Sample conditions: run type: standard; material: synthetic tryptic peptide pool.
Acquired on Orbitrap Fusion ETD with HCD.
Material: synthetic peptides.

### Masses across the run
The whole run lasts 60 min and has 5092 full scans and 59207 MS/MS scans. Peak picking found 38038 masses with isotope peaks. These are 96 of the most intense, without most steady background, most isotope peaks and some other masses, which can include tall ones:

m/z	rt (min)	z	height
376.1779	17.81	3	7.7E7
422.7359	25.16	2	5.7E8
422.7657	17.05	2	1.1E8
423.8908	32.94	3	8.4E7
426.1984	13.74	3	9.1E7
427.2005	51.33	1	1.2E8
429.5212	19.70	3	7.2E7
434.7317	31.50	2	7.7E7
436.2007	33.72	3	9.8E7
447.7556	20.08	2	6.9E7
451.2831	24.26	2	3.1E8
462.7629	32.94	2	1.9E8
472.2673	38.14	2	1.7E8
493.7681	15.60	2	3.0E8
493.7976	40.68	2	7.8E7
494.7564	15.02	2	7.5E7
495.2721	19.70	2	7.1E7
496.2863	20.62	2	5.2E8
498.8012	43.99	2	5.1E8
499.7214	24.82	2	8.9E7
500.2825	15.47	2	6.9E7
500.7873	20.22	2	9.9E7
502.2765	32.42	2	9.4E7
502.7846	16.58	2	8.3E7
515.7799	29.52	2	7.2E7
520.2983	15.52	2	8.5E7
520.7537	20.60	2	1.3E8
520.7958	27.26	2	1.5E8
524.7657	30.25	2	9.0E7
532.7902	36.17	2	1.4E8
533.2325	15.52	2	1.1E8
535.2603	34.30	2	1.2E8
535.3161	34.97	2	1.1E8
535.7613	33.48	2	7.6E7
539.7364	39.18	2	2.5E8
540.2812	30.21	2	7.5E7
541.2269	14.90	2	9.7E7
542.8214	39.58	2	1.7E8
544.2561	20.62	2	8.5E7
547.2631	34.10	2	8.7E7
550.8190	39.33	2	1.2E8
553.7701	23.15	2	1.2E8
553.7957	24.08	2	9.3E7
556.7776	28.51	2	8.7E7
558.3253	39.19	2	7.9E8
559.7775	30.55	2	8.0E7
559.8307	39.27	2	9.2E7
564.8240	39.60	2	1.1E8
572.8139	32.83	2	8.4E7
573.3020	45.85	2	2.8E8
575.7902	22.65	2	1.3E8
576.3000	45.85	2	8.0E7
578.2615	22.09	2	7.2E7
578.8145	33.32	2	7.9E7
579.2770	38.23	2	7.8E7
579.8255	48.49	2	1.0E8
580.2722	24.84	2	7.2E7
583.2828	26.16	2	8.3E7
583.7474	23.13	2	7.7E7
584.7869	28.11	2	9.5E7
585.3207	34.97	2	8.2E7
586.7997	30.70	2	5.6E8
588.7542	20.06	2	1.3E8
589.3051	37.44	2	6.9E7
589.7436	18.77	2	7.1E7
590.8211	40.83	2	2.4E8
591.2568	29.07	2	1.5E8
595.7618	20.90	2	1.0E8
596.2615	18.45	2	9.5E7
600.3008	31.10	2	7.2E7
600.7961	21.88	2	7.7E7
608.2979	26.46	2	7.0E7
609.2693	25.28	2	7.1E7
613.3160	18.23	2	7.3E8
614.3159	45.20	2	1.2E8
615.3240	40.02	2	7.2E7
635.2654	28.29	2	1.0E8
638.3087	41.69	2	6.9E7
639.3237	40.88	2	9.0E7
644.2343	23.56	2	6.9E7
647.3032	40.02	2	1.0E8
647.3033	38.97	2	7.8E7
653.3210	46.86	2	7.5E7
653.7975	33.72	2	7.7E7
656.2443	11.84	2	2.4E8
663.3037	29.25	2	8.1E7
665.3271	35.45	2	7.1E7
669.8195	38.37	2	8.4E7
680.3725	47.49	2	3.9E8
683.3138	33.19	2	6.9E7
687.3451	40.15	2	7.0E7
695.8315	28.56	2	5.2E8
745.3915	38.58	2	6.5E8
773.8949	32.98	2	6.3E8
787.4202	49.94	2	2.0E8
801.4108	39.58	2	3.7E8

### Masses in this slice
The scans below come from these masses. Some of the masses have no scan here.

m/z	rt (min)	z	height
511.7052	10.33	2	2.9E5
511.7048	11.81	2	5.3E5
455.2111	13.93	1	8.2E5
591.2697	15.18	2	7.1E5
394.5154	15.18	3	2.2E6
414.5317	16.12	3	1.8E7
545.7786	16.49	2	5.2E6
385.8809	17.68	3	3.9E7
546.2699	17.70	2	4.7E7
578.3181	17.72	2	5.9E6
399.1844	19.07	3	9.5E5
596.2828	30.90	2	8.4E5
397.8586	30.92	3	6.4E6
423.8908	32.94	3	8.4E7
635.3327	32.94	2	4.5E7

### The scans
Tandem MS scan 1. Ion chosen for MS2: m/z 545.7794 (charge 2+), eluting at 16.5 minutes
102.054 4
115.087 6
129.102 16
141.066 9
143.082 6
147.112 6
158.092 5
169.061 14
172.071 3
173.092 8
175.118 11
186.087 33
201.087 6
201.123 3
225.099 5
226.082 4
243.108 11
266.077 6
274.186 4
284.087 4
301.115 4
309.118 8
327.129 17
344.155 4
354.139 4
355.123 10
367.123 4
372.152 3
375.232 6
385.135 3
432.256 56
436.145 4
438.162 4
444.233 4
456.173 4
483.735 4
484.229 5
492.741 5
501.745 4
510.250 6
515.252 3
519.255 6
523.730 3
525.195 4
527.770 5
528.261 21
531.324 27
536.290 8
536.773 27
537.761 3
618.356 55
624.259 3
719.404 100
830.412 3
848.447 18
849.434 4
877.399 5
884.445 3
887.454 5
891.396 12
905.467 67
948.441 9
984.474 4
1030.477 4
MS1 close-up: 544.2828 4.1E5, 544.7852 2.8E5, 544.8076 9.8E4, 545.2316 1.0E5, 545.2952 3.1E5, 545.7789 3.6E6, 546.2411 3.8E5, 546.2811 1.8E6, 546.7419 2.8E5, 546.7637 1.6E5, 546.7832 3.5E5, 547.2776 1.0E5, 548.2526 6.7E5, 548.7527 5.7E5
Matched peaks:
immonium E	102.054
a2	158.092
b2-NH3	169.061
int. NG	172.071
y1	175.118
b2	186.087
int. TV	201.123
b3-H2O	225.099
b3-NH3	226.082
b3	243.108
y2	274.186
int. NGE	301.115
a4	344.155
b4-H2O	354.139
b4-NH3	355.123
b4	372.152
y3	375.232
y4	432.256
y9-H2O 2+	444.233
b5-NH3	456.173
y10-NH3 2+	501.745
y5	531.324
prec-H2O 2+	536.773
y6	618.356
y7	719.404
y8	848.447
y9-H2O	887.454
y9	905.467
Rank 1: ANGETSVGTVR, 0.99

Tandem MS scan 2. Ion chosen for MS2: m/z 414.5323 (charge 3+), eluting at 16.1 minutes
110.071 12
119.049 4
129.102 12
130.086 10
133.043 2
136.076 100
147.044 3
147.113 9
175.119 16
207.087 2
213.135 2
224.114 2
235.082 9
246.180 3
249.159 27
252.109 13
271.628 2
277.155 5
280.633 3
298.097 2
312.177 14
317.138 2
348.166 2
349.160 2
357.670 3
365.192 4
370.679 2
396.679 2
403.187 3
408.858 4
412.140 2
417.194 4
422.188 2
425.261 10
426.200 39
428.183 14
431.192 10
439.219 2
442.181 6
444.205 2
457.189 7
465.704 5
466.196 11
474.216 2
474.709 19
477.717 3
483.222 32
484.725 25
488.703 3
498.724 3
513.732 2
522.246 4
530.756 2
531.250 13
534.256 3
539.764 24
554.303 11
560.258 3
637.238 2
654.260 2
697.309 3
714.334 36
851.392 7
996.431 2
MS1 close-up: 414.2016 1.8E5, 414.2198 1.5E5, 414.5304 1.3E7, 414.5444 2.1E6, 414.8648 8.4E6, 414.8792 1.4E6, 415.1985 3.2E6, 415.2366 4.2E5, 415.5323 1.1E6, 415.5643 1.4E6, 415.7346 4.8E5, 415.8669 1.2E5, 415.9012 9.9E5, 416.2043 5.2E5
Matched peaks:
immonium H	110.071
immonium C(cam)	133.043
immonium Y	136.076
y1	175.119
y3 2+	213.135
int. NH-CO	224.114
a2	249.159
int. NH	252.109
b2	277.155
int. HC[Carbamidomethyl]	298.097
y2	312.177
y5-NH3 2+	349.160
y5 2+	357.670
int. LNH	365.192
prec-NH3 3+	408.858
int. NHC[Carbamidomethyl]	412.140
y6-H2O 2+	417.194
y3	425.261
y6 2+	426.200
y7-H2O 2+	474.216
y7-NH3 2+	474.709
y7 2+	483.222
y8-H2O 2+	530.756
y8-NH3 2+	531.250
y8 2+	539.764
y4	554.303
y5-NH3	697.309
y5	714.334
y6	851.392
Rank 1: YLNHC[Carbamidomethyl]ELHR, 0.99

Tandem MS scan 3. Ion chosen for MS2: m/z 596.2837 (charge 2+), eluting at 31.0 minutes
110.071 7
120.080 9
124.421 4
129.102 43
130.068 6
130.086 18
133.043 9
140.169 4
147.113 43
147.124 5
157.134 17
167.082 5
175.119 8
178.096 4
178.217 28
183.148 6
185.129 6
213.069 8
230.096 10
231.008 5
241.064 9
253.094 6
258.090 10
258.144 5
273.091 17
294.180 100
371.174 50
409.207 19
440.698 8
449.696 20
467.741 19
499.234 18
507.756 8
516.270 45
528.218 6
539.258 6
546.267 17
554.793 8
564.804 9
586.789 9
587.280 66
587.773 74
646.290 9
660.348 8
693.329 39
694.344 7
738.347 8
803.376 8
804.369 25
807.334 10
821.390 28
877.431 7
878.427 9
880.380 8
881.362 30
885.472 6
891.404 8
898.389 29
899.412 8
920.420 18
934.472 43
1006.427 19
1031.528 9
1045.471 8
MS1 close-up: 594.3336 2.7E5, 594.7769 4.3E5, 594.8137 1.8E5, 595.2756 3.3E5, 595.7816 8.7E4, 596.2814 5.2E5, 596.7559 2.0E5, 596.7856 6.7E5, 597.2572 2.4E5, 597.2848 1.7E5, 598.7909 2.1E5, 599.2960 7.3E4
Matched peaks:
immonium H	110.071
immonium F	120.080
y1-H2O	129.102
y1-NH3	130.086
a1	133.043
y1	147.113
a2	230.096
int. HD	253.094
b2	258.090
y2	294.180
b3	371.174
y3	409.207
b7-H2O 2+	440.698
b7 2+	449.696
y7 2+	467.741
b4	499.234
y8-NH3 2+	507.756
y8 2+	516.270
int. QFHD	528.218
y4	546.267
prec-H2O 2+	587.280
prec-NH3 2+	587.773
y5	693.329
y5 13C	694.344
int. PLQFHD	738.347
y6-H2O	803.376
y6-NH3	804.369
y6	821.390
b7-H2O	880.380
b7-NH3	881.362
b7	898.389
y7	934.472
y8	1031.528
Rank 1: C[Carbamidomethyl]PLQFHDFK, 0.99

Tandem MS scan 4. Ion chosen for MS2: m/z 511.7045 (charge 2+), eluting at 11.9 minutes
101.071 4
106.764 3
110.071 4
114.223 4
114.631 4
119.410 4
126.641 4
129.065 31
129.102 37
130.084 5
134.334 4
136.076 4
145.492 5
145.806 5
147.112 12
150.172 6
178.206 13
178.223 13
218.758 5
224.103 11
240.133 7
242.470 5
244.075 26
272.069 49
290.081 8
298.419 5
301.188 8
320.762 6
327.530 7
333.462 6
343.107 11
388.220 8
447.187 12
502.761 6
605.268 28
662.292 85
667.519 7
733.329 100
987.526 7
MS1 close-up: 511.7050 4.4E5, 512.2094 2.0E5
Matched peaks:
int. AG-CO	101.071
int. AG	129.065
y1-H2O	129.102
y1-NH3	130.084
y1	147.112
b2-H2O	272.069
b2	290.081
y3	301.188
b3-H2O	343.107
y4	388.220
y9 2+	447.187
y6	605.268
y7	662.292
y8	733.329
Rank 1: EC[Carbamidomethyl]AGGC[Carbamidomethyl]SGPK, 0.99

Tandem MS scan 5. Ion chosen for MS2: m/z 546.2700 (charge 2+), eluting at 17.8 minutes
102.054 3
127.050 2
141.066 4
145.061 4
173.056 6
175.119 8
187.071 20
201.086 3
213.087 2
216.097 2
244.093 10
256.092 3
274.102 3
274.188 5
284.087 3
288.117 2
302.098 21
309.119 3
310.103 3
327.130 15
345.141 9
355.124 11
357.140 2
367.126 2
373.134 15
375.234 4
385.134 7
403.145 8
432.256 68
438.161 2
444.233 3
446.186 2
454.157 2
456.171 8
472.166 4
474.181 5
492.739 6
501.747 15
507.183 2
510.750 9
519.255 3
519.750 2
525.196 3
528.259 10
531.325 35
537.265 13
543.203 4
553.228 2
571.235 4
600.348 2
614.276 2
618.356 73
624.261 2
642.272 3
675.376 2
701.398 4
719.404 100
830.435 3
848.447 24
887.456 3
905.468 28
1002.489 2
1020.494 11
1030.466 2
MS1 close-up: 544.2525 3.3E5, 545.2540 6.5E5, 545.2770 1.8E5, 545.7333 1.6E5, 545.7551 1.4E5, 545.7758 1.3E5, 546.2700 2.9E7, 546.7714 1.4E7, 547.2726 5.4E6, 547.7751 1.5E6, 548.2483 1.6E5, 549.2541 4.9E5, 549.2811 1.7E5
Relative to scan 1, this peptide measures about 0.98 Da heavier. The peaks in common include that scan's y2, y3, y4, y5, y6, y7, y8 and y9. Moved by the same mass: scan 1's b2 to 187.071, b3 to 244.093, b4 to 373.134.
Matched peaks:
immonium E	102.054
int. N[Deamidated]G-CO	145.061
int. N[Deamidated]G	173.056
y1	175.119
b2	187.071
a3	216.097
b3	244.093
y2	274.188
int. N[Deamidated]GE-H2O	284.087
int. GET	288.117
int. N[Deamidated]GE	302.098
a4	345.141
b4-H2O	355.124
b4	373.134
y3	375.234
int. N[Deamidated]GET	403.145
y4	432.256
y9-H2O 2+	444.233
a5	446.186
b5-H2O	456.171
b5	474.181
y10-H2O 2+	501.747
y10 2+	510.750
y5	531.325
prec-H2O 2+	537.265
b6-H2O	543.203
y6-H2O	600.348
y6	618.356
b7-H2O	642.272
y7-H2O	701.398
y7	719.404
y8-H2O	830.435
y8	848.447
y9-H2O	887.456
y9	905.468
y10-H2O	1002.489
y10	1020.494
Rank 1: AN[Deamidated]GETSVGTVR, 0.99

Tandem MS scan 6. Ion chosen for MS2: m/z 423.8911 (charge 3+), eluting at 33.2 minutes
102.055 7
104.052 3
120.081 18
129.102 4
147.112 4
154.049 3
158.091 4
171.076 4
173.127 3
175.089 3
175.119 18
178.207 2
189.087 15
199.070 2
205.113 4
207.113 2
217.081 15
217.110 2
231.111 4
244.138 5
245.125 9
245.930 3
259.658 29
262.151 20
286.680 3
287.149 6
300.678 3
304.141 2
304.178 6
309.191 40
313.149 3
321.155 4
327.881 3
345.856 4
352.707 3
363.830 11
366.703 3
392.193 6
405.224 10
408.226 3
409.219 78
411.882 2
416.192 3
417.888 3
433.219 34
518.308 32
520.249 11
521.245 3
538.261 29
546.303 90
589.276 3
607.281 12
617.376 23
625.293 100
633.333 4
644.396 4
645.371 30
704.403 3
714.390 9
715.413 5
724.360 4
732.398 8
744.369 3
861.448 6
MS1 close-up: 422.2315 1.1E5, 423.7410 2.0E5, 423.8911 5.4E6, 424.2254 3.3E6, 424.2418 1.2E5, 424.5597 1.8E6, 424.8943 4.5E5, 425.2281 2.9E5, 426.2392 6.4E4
Matched peaks:
immonium E	102.055
immonium F	120.081
y1-NH3	158.091
y1	175.119
int. SE-CO	189.087
int. SE-H2O	199.070
y3 2+	205.113
int. SE	217.081
b3 2+	217.110
y2-H2O	244.138
y2-NH3	245.125
y2	262.151
b2-NH3	287.149
y5-H2O 2+	304.141
b2	304.178
y5 2+	313.149
b6 2+	366.703
y3-NH3	392.193
a3	405.224
y3	409.219
b3-NH3	416.192
prec-H2O 3+	417.888
b3	433.219
a4	518.308
y4-H2O	520.249
y4-H2O 13C	521.245
y4	538.261
b4	546.303
y5-H2O	607.281
a5	617.376
y5	625.293
b5	645.371
a6	704.403
b6-H2O	714.390
y6	724.360
b6	732.398
b7	861.448
Rank 1: FRELVSEFSR, 0.99

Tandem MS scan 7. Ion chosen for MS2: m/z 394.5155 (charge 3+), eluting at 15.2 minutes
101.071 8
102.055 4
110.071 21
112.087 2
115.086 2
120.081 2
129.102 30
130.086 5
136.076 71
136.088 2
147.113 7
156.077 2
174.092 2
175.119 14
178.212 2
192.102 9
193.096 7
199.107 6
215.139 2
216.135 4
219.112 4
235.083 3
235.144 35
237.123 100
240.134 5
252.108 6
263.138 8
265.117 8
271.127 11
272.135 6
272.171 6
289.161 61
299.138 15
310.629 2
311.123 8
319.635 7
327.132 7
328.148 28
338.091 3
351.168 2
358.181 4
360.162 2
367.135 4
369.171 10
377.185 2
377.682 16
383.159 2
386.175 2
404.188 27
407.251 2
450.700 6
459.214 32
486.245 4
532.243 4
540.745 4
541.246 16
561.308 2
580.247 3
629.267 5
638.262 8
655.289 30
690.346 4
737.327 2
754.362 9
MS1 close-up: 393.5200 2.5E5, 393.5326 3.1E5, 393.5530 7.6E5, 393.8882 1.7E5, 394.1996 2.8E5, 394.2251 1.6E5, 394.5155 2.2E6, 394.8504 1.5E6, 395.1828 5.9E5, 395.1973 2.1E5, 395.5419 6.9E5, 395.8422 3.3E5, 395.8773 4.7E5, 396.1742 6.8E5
Matched peaks:
immonium H	110.071
immonium R-NH3	112.087
immonium Y	136.076
y1	175.119
int. YV-CO	235.144
a2	237.123
int. NH	252.108
int. YV	263.138
b2	265.117
y4 2+	271.127
y2-NH3	272.135
y2	289.161
int. YY-CO	299.138
y5-NH3 2+	319.635
int. YY	327.132
y5 2+	328.148
int. NHN[Deamidated]	367.135
y6-NH3 2+	369.171
int. YVN	377.185
y6 2+	377.682
y3-H2O	386.175
y3	404.188
y7-NH3 2+	450.700
y7 2+	459.214
y8 2+	540.745
y4	541.246
y5-NH3	638.262
y5	655.289
y6-NH3	737.327
y6	754.362
Rank 1: TYYVNHN[Deamidated]NR, 0.99

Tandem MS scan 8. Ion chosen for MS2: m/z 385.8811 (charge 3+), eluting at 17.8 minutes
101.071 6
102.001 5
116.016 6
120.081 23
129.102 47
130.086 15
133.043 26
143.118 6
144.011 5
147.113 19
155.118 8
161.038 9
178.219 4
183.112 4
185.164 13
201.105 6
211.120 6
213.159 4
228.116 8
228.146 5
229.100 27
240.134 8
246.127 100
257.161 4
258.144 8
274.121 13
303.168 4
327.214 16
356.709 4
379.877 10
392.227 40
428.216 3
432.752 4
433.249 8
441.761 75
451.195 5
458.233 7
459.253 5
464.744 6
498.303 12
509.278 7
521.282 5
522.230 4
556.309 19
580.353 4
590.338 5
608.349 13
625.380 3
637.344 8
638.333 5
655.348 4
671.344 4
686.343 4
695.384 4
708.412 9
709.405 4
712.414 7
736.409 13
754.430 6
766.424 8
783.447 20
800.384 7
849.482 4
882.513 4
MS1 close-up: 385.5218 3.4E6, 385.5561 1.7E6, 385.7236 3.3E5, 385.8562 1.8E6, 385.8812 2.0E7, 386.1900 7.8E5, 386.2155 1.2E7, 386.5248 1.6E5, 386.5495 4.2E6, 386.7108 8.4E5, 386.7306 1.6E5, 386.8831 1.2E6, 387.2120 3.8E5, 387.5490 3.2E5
Matched peaks:
immonium Q	101.071
y1-H2O	129.102
y1-NH3	130.086
a1	133.043
y1	147.113
int. LV-CO	185.164
int. LV	213.159
int. AR	228.146
a2	246.127
y2-H2O	257.161
y2-NH3	258.144
b2	274.121
int. VAR	327.214
y6 2+	356.709
prec-H2O 3+	379.877
y7 2+	392.227
y8-H2O 2+	432.752
y8-NH3 2+	433.249
y8 2+	441.761
y4	459.253
y9 2+	498.303
y5	556.309
y6-NH3	695.384
y6	712.414
y7-NH3	766.424
y7	783.447
y8	882.513
Rank 1: C[Carbamidomethyl]LVARPPSQK, 0.99

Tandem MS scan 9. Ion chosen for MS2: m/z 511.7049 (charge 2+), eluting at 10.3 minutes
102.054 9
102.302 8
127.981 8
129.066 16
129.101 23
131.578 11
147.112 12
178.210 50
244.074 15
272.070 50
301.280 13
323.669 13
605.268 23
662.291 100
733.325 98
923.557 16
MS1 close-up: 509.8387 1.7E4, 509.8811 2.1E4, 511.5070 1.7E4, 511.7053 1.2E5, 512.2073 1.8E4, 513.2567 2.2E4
The same precursor as scan 4, but 2 min earlier. Shared peaks include that scan's y1, y6, y7 and y8.
Matched peaks:
a1	102.054
int. AG	129.066
y1-H2O	129.101
y1	147.112
b2-H2O	272.070
y6	605.268
y7	662.291
y8	733.325
Rank 1: EC[Carbamidomethyl]AGGC[Carbamidomethyl]SGPK, 0.90

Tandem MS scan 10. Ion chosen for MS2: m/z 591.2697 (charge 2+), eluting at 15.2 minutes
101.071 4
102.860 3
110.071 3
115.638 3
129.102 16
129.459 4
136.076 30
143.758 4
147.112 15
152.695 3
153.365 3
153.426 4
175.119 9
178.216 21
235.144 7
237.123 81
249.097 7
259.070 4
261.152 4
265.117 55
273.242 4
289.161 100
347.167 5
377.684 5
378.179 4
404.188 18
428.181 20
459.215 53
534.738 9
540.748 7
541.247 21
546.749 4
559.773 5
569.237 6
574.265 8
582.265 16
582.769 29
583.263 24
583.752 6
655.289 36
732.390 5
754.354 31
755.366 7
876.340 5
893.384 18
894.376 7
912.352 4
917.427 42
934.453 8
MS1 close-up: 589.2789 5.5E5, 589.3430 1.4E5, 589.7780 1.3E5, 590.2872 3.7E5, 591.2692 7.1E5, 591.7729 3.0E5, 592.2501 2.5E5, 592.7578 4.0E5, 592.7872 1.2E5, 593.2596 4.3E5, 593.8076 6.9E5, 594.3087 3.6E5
The same neutral mass as scan 7, at another charge and at about the same time. Shared peaks include scan 7's y2, y3, y4, y5, y6, y6 2+, y7 2+ and y8 2+.
Matched peaks:
immonium H	110.071
immonium Y	136.076
y1	175.119
a2	237.123
b2	265.117
y2	289.161
y6 2+	377.684
y6 2+ 13C	378.179
y3	404.188
b3	428.181
y7 2+	459.215
y8 2+	540.748
y4	541.247
prec-H2O 2+	582.265
y5	655.289
y6	754.354
y6 13C	755.366
b7-NH3	876.340
b7	893.384
b7 13C	894.376
y7	917.427
Rank 1: TYYVNHN[Deamidated]NR, 0.99

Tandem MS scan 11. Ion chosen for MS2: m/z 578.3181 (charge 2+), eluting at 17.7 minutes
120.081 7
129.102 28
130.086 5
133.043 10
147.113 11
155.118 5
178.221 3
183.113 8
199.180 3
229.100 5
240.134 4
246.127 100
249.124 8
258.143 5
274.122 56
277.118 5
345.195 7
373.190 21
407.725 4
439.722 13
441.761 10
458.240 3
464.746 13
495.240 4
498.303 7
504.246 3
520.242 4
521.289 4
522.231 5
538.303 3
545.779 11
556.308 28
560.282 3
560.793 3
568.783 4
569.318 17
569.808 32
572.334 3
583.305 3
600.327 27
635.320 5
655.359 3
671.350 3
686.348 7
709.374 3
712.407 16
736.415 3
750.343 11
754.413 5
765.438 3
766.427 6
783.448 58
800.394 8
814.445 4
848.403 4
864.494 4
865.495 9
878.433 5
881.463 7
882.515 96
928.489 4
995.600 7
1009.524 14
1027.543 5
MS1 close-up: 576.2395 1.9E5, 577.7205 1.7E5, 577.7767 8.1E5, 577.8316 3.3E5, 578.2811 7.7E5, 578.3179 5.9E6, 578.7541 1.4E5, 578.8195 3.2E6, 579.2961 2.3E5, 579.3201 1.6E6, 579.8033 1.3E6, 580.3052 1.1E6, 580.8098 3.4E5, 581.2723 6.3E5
Same neutral mass as scan 8, at another charge and at about the same time. Recurring here: that scan's b2, y1, y5, y6, y7, y8, y8 2+ and y9 2+.
Matched peaks:
y1-H2O	129.102
y1-NH3	130.086
a1	133.043
y1	147.113
a2	246.127
y2-NH3	258.143
b2	274.122
a3	345.195
b3	373.190
y8 2+	441.761
y9 2+	498.303
y5-H2O	538.303
y5	556.308
prec-H2O 2+	569.318
prec-NH3 2+	569.808
a5	572.334
b5-NH3	583.305
b5	600.327
y6	712.407
y7-H2O	765.438
y7-NH3	766.427
y7	783.448
y8-NH3	865.495
b8	881.463
y8	882.515
y9	995.600
b9	1009.524
Rank 1: C[Carbamidomethyl]LVARPPSQK, 0.99

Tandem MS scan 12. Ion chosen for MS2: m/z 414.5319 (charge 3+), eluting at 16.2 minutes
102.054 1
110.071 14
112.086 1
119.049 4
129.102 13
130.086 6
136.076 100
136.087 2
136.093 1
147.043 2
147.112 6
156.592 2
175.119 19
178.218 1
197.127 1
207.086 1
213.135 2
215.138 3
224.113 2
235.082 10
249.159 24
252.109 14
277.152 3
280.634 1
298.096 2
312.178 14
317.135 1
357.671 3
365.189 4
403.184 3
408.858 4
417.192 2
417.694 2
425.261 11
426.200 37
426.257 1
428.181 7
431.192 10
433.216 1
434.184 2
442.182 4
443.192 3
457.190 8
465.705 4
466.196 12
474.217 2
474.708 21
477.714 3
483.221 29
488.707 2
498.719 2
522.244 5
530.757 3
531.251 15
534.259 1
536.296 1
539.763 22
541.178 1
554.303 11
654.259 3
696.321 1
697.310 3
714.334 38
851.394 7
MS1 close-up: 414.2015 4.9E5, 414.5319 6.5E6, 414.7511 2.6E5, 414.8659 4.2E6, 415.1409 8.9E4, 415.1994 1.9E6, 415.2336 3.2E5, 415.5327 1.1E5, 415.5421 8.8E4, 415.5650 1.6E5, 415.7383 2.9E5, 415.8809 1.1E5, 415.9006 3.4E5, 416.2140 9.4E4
The same precursor as scan 2 and at about the same time. Shared peaks include scan 2's y3 2+, y4, y5, y5 2+, y6, y6 2+, y7 2+ and y8 2+.
Matched peaks:
immonium E	102.054
immonium H	110.071
immonium R-NH3	112.086
immonium Y	136.076
y2 2+	156.592
y1	175.119
y3 2+	213.135
int. NH-CO	224.113
a2	249.159
int. NH	252.109
b2	277.152
int. HC[Carbamidomethyl]	298.096
y2	312.178
y5 2+	357.671
int. LNH	365.189
prec-NH3 3+	408.858
y6-H2O 2+	417.192
y6-H2O 2+ 13C	417.694
y3	425.261
y6 2+	426.200
y3 13C	426.257
b7 2+	465.705
y7-H2O 2+	474.217
y7-NH3 2+	474.708
y7 2+	483.221
y8-H2O 2+	530.757
y8-NH3 2+	531.251
y4-H2O	536.296
y8 2+	539.763
int. NHC[Carbamidomethyl]E	541.178
y4	554.303
y5-H2O	696.321
y5-NH3	697.310
y5	714.334
y6	851.394
Rank 1: YLNHC[Carbamidomethyl]ELHR, 0.99

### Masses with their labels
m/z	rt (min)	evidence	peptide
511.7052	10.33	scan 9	EC[Carbamidomethyl]AGGC[Carbamidomethyl]SGPK
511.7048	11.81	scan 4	EC[Carbamidomethyl]AGGC[Carbamidomethyl]SGPK
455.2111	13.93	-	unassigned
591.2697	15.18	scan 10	TYYVNHN[Deamidated]NR
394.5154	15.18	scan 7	TYYVNHN[Deamidated]NR
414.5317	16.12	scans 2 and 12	YLNHC[Carbamidomethyl]ELHR
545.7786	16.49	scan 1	ANGETSVGTVR
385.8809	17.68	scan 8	C[Carbamidomethyl]LVARPPSQK
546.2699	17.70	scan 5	AN[Deamidated]GETSVGTVR
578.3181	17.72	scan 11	C[Carbamidomethyl]LVARPPSQK
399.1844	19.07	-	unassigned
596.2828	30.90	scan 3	C[Carbamidomethyl]PLQFHDFK
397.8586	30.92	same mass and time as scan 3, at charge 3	C[Carbamidomethyl]PLQFHDFK
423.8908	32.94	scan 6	FRELVSEFSR
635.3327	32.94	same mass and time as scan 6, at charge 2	FRELVSEFSR